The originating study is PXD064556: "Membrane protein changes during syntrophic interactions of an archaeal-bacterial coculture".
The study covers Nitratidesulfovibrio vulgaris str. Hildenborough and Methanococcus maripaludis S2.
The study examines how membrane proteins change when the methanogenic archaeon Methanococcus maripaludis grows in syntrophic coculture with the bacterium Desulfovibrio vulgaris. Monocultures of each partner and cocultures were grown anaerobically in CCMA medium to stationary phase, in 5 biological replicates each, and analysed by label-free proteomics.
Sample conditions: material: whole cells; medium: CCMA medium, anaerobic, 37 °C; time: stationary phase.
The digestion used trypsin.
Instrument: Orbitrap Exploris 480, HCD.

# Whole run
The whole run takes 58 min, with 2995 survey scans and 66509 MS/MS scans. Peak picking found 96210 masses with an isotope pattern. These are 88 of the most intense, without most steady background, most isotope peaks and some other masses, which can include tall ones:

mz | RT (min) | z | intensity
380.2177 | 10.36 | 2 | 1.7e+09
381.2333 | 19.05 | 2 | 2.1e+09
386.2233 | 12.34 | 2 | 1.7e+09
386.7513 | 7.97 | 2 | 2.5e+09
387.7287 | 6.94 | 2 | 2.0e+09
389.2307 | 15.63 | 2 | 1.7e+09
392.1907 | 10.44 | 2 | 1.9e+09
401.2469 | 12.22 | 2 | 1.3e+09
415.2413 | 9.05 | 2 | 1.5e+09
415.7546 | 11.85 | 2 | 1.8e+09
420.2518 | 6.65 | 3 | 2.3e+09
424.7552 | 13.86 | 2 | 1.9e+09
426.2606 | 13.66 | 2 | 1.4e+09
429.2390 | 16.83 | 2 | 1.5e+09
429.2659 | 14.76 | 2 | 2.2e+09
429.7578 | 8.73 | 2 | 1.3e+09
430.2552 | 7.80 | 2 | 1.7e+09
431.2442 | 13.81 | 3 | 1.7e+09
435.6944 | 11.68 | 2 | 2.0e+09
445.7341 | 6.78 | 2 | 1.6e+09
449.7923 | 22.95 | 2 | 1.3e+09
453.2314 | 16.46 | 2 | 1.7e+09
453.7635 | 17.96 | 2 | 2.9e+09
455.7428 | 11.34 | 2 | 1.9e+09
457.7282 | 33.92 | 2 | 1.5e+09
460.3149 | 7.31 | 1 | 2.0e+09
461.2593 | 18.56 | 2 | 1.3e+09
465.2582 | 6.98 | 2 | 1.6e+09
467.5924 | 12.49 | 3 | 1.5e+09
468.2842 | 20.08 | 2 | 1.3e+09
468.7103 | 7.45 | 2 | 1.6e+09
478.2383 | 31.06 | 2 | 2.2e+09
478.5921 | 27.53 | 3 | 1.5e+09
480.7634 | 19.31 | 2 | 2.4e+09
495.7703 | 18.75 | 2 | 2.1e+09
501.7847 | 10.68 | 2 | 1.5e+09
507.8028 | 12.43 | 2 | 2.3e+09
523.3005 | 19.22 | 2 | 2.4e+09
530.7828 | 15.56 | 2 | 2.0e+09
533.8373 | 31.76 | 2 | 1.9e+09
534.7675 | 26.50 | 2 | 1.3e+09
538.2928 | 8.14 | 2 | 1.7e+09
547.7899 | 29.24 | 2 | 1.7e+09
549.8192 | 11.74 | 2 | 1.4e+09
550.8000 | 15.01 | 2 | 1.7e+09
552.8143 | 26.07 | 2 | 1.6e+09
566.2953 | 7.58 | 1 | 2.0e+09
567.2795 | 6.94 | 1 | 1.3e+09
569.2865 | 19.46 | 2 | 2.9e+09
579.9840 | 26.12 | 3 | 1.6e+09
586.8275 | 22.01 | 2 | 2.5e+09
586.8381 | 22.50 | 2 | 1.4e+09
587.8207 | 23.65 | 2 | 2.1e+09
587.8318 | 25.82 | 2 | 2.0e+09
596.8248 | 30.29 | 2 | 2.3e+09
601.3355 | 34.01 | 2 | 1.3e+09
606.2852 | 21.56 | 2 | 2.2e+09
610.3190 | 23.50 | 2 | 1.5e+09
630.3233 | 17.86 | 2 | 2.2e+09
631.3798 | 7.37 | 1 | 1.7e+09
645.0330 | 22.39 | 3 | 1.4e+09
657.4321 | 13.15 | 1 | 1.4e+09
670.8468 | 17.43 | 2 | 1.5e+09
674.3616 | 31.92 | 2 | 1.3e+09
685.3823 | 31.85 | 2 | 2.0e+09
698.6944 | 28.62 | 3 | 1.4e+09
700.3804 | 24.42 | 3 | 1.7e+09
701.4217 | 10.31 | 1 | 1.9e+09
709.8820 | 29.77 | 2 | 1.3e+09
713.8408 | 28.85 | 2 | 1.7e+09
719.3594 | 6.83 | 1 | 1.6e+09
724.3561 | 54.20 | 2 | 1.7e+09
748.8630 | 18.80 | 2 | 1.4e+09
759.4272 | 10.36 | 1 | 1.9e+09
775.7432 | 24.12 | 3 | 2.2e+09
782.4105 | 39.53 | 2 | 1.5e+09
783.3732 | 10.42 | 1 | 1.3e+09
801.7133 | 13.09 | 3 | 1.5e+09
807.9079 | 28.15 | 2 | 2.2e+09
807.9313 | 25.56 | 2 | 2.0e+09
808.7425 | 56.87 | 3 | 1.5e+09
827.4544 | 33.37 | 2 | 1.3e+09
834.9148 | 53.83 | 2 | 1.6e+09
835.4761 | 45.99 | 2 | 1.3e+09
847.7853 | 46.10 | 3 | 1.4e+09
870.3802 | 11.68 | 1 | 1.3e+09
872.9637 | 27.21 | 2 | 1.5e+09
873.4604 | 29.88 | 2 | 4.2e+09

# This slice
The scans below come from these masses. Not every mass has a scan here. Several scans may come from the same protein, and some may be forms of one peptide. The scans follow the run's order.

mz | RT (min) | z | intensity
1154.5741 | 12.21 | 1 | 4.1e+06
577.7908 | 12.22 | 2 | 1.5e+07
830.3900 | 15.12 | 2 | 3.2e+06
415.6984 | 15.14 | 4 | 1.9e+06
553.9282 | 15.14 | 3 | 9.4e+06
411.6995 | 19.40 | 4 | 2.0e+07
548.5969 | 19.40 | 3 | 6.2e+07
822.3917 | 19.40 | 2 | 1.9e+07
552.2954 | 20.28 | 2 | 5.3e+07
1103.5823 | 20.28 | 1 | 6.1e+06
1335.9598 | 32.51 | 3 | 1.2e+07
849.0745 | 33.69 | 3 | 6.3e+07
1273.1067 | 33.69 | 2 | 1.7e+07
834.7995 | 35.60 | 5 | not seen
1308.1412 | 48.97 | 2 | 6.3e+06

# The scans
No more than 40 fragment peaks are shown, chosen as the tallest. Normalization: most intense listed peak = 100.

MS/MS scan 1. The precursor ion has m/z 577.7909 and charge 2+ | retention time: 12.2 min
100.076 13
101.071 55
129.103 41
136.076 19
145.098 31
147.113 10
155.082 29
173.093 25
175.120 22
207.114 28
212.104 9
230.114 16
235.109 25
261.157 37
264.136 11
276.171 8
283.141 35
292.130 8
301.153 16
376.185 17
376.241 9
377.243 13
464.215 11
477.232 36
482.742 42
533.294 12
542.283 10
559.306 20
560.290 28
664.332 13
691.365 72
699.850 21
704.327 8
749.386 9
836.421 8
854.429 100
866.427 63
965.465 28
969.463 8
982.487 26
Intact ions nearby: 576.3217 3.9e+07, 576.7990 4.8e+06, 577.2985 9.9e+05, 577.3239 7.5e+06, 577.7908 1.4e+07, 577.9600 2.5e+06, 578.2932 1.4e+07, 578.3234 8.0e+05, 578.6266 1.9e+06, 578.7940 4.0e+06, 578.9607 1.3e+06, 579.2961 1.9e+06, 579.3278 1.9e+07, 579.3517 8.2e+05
Proposed peptide: ATQYLTTDNK
How sure: very strong, 99%
Protein: Hemolysin-type calcium-binding repeat protein (DVU_1012, Q72DB7, Nitratidesulfovibrio vulgaris)
Peak labels: 101.071 is immonium Q | 129.103 is y1-H2O | 136.076 is immonium Y | 145.098 is a2 | 147.113 is y1 | 155.082 is b2-H2O | 173.093 is b2 | 212.104 is int(TQ-H2O) | 230.114 is int(TQ) | 261.157 is y2 | 264.136 is int(QY-CO) | 283.141 is b3-H2O | 292.130 is int(QY) | 301.153 is b3 | 376.185 is y3 | 464.215 is b4 | 477.232 is y4 | 482.742 is y8-H2O²⁺ | 691.365 is y6 | 836.421 is y7-H2O | 854.429 is y7 | 965.465 is y8-NH3 | 982.487 is y8

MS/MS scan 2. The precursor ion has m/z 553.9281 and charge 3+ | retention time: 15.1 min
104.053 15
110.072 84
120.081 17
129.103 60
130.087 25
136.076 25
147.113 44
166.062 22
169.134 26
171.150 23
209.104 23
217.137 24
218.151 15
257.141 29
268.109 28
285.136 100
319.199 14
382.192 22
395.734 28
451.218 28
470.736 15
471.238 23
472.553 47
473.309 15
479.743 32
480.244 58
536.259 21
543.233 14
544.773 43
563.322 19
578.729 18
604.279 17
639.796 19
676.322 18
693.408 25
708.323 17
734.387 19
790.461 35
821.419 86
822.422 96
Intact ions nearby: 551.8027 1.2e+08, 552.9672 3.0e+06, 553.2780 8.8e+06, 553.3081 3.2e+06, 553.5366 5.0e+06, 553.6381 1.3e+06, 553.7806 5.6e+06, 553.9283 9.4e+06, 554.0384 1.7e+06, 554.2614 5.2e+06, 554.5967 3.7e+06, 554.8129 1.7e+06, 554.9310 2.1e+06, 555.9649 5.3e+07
Proposed peptide: LMHAYDDM[+15.9949]GHVNIK
How sure: strong, 90%
Protein: Hemolysin-type calcium-binding repeat protein (DVU_1012, Q72DB7, Nitratidesulfovibrio vulgaris)
Peak labels: 104.053 is immonium M | 110.072 is immonium H | 129.103 is y1-H2O | 130.087 is y1-NH3 | 136.076 is immonium Y | 147.113 is y1 | 217.137 is a2 | 382.192 is b3 | 472.553 is y12³⁺ | 473.309 is y4 | 604.279 is y10²⁺ | 639.796 is y11²⁺ | 676.322 is y12-CH4SO²⁺ | 708.323 is y12²⁺
Likely co-fragmented peptide: FHSGNPFTAK (2+), giving 218.151 is y2 | 285.136 is b2 | 319.199 is y3 | 543.233 is b5 | 563.322 is y5 | 734.387 is y7 | 821.419 is y8

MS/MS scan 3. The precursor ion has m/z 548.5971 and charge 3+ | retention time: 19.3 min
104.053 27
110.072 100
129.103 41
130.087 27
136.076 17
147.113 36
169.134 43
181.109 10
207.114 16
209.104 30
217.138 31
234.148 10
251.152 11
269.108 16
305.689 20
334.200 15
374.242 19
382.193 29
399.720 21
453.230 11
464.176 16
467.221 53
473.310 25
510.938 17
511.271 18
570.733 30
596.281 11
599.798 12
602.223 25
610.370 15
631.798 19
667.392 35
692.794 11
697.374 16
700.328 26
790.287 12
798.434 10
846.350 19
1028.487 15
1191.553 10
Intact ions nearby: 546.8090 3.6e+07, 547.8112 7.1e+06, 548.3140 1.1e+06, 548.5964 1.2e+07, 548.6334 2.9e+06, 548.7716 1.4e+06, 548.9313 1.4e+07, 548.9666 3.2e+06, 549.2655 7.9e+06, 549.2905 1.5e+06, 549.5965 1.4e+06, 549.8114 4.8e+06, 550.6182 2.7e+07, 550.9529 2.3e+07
Relative to scan 2, the neutral mass is about 15.99 Da lighter. Recurring here: that scan's b3, y1 and y4. Shifted by that mass, divided by the ion's charge: scan 2's y10²⁺ to 596.281, y11²⁺ to 631.798, y12²⁺ to 700.328, y12³⁺ to 467.221.
Proposed peptide: LMHAYDDMGHVNIK
How sure: very strong, 99%
Protein: Hemolysin-type calcium-binding repeat protein (DVU_1012, Q72DB7, Nitratidesulfovibrio vulgaris)
Peak labels: 104.053 is immonium M | 110.072 is immonium H | 129.103 is y1-H2O | 130.087 is y1-NH3 | 136.076 is immonium Y | 147.113 is y1 | 181.109 is int(HA-CO) | 209.104 is int(HA) | 217.138 is a2 | 269.108 is int(MH) | 305.689 is y5²⁺ | 334.200 is y6²⁺ | 374.242 is y3 | 382.193 is b3 | 399.720 is y7²⁺ | 453.230 is b4 | 467.221 is y12³⁺ | 473.310 is y4 | 596.281 is y10²⁺ | 610.370 is y5 | 631.798 is y11²⁺ | 667.392 is y6 | 692.794 is b12²⁺ | 700.328 is y12²⁺ | 798.434 is y7 | 846.350 is b7 | 1028.487 is y9 | 1191.553 is y10

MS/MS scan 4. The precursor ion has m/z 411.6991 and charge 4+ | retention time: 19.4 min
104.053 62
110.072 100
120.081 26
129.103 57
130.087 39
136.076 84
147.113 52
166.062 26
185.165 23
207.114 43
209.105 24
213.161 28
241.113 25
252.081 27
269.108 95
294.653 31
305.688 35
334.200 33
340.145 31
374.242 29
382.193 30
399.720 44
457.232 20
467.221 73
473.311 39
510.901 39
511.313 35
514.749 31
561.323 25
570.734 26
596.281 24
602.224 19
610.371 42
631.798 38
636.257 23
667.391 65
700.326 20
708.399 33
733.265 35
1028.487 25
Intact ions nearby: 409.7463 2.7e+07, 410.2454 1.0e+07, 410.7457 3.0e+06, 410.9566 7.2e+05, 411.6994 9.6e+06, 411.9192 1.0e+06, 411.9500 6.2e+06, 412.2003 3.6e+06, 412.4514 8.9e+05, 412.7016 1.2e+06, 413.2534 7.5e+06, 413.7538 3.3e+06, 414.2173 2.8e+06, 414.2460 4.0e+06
Same neutral mass as scan 3, in a different charge state and at about the same time. Shared peaks include that scan's y6, y6²⁺, y7²⁺, y9, y10²⁺, y11²⁺, y12²⁺ and y12³⁺.
Proposed peptide: LMHAYDDMGHVNIK
How sure: very strong, 99%
Protein: Hemolysin-type calcium-binding repeat protein (DVU_1012, Q72DB7, Nitratidesulfovibrio vulgaris)
Peak labels: 104.053 is immonium M | 110.072 is immonium H | 129.103 is y1-H2O | 130.087 is y1-NH3 | 136.076 is immonium Y | 147.113 is y1 | 209.105 is int(HA) | 241.113 is int(MH-CO) | 269.108 is int(MH) | 305.688 is y5²⁺ | 334.200 is y6²⁺ | 340.145 is int(MHA) | 374.242 is y3 | 382.193 is b3 | 399.720 is y7²⁺ | 457.232 is y8²⁺ | 467.221 is y12³⁺ | 473.311 is y4 | 510.901 is y13³⁺ | 514.749 is y9²⁺ | 596.281 is y10²⁺ | 610.371 is y5 | 631.798 is y11²⁺ | 667.391 is y6 | 700.326 is y12²⁺ | 1028.487 is y9

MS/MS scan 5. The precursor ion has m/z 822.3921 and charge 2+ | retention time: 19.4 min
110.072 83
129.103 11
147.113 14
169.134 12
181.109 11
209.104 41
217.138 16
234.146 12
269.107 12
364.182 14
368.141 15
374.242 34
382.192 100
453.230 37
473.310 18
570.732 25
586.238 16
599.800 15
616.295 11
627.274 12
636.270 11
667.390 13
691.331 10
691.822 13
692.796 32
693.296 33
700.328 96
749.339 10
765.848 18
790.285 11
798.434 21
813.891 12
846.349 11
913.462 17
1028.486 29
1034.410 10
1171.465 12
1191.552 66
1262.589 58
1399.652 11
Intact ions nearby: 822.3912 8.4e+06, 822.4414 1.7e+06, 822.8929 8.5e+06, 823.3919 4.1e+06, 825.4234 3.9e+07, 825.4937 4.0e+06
Same neutral mass as scan 3, at another charge and at about the same time. Shared peaks include that scan's y1, y3, y4, y6, y7, y9, y10 and y12²⁺.
Proposed peptide: LMHAYDDMGHVNIK
How sure: very strong, 99%
Protein: Hemolysin-type calcium-binding repeat protein (DVU_1012, Q72DB7, Nitratidesulfovibrio vulgaris)
Peak labels: 110.072 is immonium H | 129.103 is y1-H2O | 147.113 is y1 | 181.109 is int(HA-CO) | 209.104 is int(HA) | 217.138 is a2 | 269.107 is int(MH) | 364.182 is b3-H2O | 374.242 is y3 | 382.192 is b3 | 453.230 is b4 | 473.310 is y4 | 586.238 is b10²⁺ | 616.295 is b5 | 667.390 is y6 | 692.796 is b12²⁺ | 693.296 is b12²⁺ iso1 | 700.328 is y12²⁺ | 749.339 is b13²⁺ | 765.848 is y13²⁺ | 798.434 is y7 | 846.349 is b7 | 913.462 is y8 | 1028.486 is y9 | 1034.410 is b9 | 1171.465 is b10 | 1191.552 is y10 | 1262.589 is y11 | 1399.652 is y12

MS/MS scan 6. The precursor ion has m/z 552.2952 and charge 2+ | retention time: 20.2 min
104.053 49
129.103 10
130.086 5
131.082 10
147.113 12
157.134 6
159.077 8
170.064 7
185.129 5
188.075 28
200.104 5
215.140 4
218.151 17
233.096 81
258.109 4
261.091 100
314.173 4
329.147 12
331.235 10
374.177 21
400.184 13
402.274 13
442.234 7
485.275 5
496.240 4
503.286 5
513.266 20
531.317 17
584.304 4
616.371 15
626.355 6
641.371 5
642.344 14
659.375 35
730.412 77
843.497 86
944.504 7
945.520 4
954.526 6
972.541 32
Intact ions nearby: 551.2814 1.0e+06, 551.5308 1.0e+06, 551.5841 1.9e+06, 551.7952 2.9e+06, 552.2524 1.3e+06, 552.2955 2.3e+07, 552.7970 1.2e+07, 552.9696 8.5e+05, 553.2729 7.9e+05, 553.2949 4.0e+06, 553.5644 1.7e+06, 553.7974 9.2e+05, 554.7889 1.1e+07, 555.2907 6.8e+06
Proposed peptide: MELAQEAIAK
How sure: very strong, 99%
Protein: Hemolysin-type calcium-binding repeat protein (DVU_1012, Q72DB7, Nitratidesulfovibrio vulgaris)
Peak labels: 104.053 is immonium M | 129.103 is y1-H2O | 130.086 is y1-NH3 | 147.113 is y1 | 157.134 is int(LA-CO) | 185.129 is int(LA) | 200.104 is int(AQ) | 218.151 is y2 | 233.096 is a2 | 258.109 is int(QE) | 261.091 is b2 | 314.173 is int(ELA) | 329.147 is int(AQE) | 331.235 is y3 | 374.177 is b3 | 400.184 is int(AQEA) | 402.274 is y4 | 442.234 is int(ELAQ) | 531.317 is y5 | 641.371 is y6-H2O | 642.344 is y6-NH3 | 659.375 is y6 | 730.412 is y7 | 843.497 is y8 | 954.526 is y9-H2O | 972.541 is y9

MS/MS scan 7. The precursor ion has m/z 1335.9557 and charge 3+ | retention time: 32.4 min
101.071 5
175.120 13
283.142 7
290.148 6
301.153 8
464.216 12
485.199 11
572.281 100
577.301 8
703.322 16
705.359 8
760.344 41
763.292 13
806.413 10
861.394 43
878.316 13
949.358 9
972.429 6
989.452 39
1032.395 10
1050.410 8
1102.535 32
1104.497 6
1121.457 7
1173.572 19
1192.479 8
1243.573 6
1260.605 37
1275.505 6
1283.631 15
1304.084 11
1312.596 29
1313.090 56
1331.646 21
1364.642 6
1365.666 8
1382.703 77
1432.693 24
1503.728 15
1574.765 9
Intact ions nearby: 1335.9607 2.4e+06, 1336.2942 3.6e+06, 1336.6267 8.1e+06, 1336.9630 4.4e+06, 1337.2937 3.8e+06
Proposed peptide: ATQYLTTDNKFVPGGGTDYDDATAATASALQTGMPNADR
How sure: very strong, 99%
Protein: Hemolysin-type calcium-binding repeat protein (DVU_1012, Q72DB7, Nitratidesulfovibrio vulgaris)
Peak labels: 101.071 is immonium Q | 175.120 is y1 | 283.142 is b3-H2O | 290.148 is y2 | 301.153 is b3 | 464.216 is b4 | 485.199 is int(PGGGTD) | 572.281 is y5 | 577.301 is b5 | 703.322 is y6 | 760.344 is y7 | 861.394 is y8 | 972.429 is y9-NH3 | 989.452 is y9 | 1102.535 is y10 | 1173.572 is y11 | 1243.573 is y12-NH3 | 1260.605 is y12 | 1283.631 is b11 | 1304.084 is y27-NH3²⁺ | 1312.596 is y27²⁺ | 1313.090 is y27²⁺ iso1 | 1331.646 is y13 | 1365.666 is b12-NH3 | 1382.703 is b12 | 1432.693 is y14 | 1503.728 is y15 | 1574.765 is y16

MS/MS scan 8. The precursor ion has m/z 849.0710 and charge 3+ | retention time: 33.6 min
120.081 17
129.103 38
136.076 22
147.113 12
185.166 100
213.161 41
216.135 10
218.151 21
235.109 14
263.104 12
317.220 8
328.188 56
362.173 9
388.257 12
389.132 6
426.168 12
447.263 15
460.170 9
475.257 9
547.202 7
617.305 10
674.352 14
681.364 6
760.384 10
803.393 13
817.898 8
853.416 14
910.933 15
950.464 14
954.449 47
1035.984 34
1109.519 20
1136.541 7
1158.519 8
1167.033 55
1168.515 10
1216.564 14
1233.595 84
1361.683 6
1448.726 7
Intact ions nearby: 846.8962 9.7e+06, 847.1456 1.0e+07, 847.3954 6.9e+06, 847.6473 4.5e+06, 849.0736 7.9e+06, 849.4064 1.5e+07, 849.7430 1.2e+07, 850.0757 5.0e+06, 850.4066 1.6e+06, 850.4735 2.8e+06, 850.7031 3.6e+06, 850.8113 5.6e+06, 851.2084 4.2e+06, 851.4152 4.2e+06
Proposed peptide: IVDFYSDADASKPWFEGNDAVAK
How sure: very strong, 99%
Protein: Hemolysin-type calcium-binding repeat protein (DVU_1012, Q72DB7, Nitratidesulfovibrio vulgaris)
Peak labels: 120.081 is immonium F | 129.103 is y1-H2O | 136.076 is immonium Y | 147.113 is y1 | 185.166 is a2 | 213.161 is b2 | 216.135 is int(SK) | 218.151 is y2 | 235.109 is int(DF-CO) | 263.104 is int(DF) | 317.220 is y3 | 328.188 is b3 | 362.173 is int(VDF) | 388.257 is y4 | 389.132 is int(SDAD) | 426.168 is int(DFY) | 447.263 is a4 | 475.257 is b4 | 617.305 is y11²⁺ | 674.352 is y7 | 760.384 is y14²⁺ | 803.393 is y8 | 817.898 is y15²⁺ | 853.416 is y16²⁺ | 910.933 is y17²⁺ | 950.464 is y9 | 954.449 is y18²⁺ | 1035.984 is y19²⁺ | 1109.519 is y20²⁺ | 1136.541 is y10 | 1158.519 is y21-NH3²⁺ | 1167.033 is y21²⁺ | 1216.564 is y22²⁺ | 1233.595 is y11 | 1361.683 is y12 | 1448.726 is y13

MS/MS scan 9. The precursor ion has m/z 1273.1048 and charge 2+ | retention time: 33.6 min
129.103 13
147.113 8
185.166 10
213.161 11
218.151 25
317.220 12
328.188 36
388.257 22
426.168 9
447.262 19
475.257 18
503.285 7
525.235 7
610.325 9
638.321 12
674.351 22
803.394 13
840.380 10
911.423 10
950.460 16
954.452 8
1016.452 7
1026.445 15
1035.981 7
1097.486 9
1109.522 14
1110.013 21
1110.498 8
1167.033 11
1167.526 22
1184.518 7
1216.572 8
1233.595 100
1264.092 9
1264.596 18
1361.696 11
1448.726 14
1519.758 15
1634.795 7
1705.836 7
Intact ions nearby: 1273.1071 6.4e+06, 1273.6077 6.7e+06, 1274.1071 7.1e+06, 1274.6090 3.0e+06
The same neutral mass as scan 8, at another charge and at about the same time. The peaks in common include that scan's y11, y12, y13, y18²⁺, y19²⁺, y20²⁺, y21²⁺ and y22²⁺.
Proposed peptide: IVDFYSDADASKPWFEGNDAVAK
How sure: very strong, 99%
Protein: Hemolysin-type calcium-binding repeat protein (DVU_1012, Q72DB7, Nitratidesulfovibrio vulgaris)
Peak labels: 129.103 is y1-H2O | 147.113 is y1 | 185.166 is a2 | 213.161 is b2 | 218.151 is y2 | 317.220 is y3 | 328.188 is b3 | 388.257 is y4 | 426.168 is int(DFY) | 447.262 is a4 | 475.257 is b4 | 503.285 is y5 | 525.235 is int(VDFY) | 610.325 is a5 | 638.321 is b5 | 674.351 is y7 | 803.394 is y8 | 840.380 is b7 | 911.423 is b8 | 950.460 is y9 | 954.452 is y18²⁺ | 1026.445 is b9 | 1035.981 is y19²⁺ | 1097.486 is b10 | 1109.522 is y20²⁺ | 1167.033 is y21²⁺ | 1167.526 is y21²⁺ iso1 | 1184.518 is b11 | 1216.572 is y22²⁺ | 1233.595 is y11 | 1264.092 is p-H2O²⁺ | 1264.596 is p-NH3²⁺ | 1361.696 is y12 | 1448.726 is y13 | 1519.758 is y14 | 1634.795 is y15 | 1705.836 is y16

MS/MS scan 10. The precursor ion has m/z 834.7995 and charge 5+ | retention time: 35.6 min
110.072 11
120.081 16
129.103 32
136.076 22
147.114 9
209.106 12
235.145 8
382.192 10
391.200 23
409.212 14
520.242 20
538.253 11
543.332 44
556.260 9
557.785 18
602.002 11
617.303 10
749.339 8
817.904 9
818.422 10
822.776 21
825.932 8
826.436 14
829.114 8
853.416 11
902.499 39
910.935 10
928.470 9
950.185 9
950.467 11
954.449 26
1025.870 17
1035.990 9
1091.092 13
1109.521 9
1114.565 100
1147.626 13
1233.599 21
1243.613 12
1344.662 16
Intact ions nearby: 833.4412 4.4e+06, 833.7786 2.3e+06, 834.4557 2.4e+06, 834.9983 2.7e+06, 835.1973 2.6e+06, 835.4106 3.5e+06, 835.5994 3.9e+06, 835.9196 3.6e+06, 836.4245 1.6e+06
Against scan 9, this peptide measures about 1624.77 Da heavier. Shared peaks include that scan's y1, y9, y11, y18²⁺, y19²⁺ and y20²⁺.
Proposed peptide: LMHAYDDMGHVNIKIVDFYSDADASKPWFEGNDAVAK
How sure: strong, 90%
Protein: Hemolysin-type calcium-binding repeat protein (DVU_1012, Q72DB7, Nitratidesulfovibrio vulgaris)
Peak labels: 110.072 is immonium H | 120.081 is immonium F | 129.103 is y1-H2O | 136.076 is immonium Y | 147.114 is y1 | 382.192 is b3 | 617.303 is y11²⁺ | 749.339 is b13²⁺ | 817.904 is y15²⁺ | 853.416 is y16²⁺ | 910.935 is y17²⁺ | 950.467 is y9 | 954.449 is y18²⁺ | 1035.990 is y19²⁺ | 1109.521 is y20²⁺ | 1233.599 is y11 | 1344.662 is y12-NH3

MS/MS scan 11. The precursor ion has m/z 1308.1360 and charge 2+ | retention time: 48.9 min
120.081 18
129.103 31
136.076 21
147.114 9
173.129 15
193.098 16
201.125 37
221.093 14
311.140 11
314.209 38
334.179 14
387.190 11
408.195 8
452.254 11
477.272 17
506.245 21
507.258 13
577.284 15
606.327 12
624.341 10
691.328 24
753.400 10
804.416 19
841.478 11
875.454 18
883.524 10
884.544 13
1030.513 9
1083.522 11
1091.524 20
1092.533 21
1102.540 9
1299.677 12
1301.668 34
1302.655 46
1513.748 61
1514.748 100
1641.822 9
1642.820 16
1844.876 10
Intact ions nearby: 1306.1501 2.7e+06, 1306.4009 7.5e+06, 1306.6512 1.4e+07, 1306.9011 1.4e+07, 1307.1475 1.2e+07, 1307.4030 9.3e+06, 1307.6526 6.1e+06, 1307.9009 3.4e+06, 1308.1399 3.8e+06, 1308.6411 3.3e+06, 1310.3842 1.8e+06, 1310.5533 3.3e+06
Proposed peptide: TVLYFFSDGAPDPISEALNATEEK with an M+1 precursor
How sure: very strong, 99%
Protein: Hemolysin-type calcium-binding repeat protein (DVU_1012, Q72DB7, Nitratidesulfovibrio vulgaris)
Peak labels: 120.081 is immonium F | 129.103 is y1-H2O | 136.076 is immonium Y | 147.114 is y1 | 173.129 is a2 | 201.125 is b2 | 311.140 is int(YF) | 314.209 is b3 | 387.190 is y3-H2O | 477.272 is b4 | 506.245 is y4 | 577.284 is y5 | 606.327 is b5-H2O | 624.341 is b5 | 691.328 is y6 | 753.400 is b6-H2O | 804.416 is y7 | 875.454 is y8 | 1083.522 is b10-H2O | 1091.524 is y10 | 1092.533 is y10 iso1 | 1301.668 is y12 | 1513.748 is y14 | 1514.748 is y14 iso1 | 1641.822 is y16 | 1642.820 is y16 iso1

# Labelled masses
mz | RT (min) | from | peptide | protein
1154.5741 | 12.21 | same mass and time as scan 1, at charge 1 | ATQYLTTDNK | Hemolysin-type calcium-binding repeat protein (Q72DB7)
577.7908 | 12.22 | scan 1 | ATQYLTTDNK | Hemolysin-type calcium-binding repeat protein (Q72DB7)
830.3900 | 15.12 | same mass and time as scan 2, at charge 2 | LMHAYDDM[+15.9949]GHVNIK | Hemolysin-type calcium-binding repeat protein (Q72DB7)
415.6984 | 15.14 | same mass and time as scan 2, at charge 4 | LMHAYDDM[+15.9949]GHVNIK | Hemolysin-type calcium-binding repeat protein (Q72DB7)
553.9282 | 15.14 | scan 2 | LMHAYDDM[+15.9949]GHVNIK | Hemolysin-type calcium-binding repeat protein (Q72DB7)
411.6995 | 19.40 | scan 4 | LMHAYDDMGHVNIK | Hemolysin-type calcium-binding repeat protein (Q72DB7)
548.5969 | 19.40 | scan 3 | LMHAYDDMGHVNIK | Hemolysin-type calcium-binding repeat protein (Q72DB7)
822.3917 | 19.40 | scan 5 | LMHAYDDMGHVNIK | Hemolysin-type calcium-binding repeat protein (Q72DB7)
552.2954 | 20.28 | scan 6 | MELAQEAIAK | Hemolysin-type calcium-binding repeat protein (Q72DB7)
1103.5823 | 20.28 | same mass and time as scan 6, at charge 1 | MELAQEAIAK | Hemolysin-type calcium-binding repeat protein (Q72DB7)
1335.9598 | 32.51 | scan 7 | ATQYLTTDNKFVPGGGTDYDDATAATASALQTGMPNADR | Hemolysin-type calcium-binding repeat protein (Q72DB7)
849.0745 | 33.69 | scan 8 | IVDFYSDADASKPWFEGNDAVAK | Hemolysin-type calcium-binding repeat protein (Q72DB7)
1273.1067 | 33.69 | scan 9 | IVDFYSDADASKPWFEGNDAVAK | Hemolysin-type calcium-binding repeat protein (Q72DB7)
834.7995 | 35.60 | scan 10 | LMHAYDDMGHVNIKIVDFYSDADASKPWFEGNDAVAK | Hemolysin-type calcium-binding repeat protein (Q72DB7)
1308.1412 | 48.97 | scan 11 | TVLYFFSDGAPDPISEALNATEEK with an M+1 precursor | Hemolysin-type calcium-binding repeat protein (Q72DB7)

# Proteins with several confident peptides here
- Scans 1, 2, 3, 4, 5, 6, 7, 8, 9, 10 and 11: 7 peptides of Hemolysin-type calcium-binding repeat protein (DVU_1012, Q72DB7, Nitratidesulfovibrio vulgaris). These scans cover residues 2266-2375 of its 3038 residues.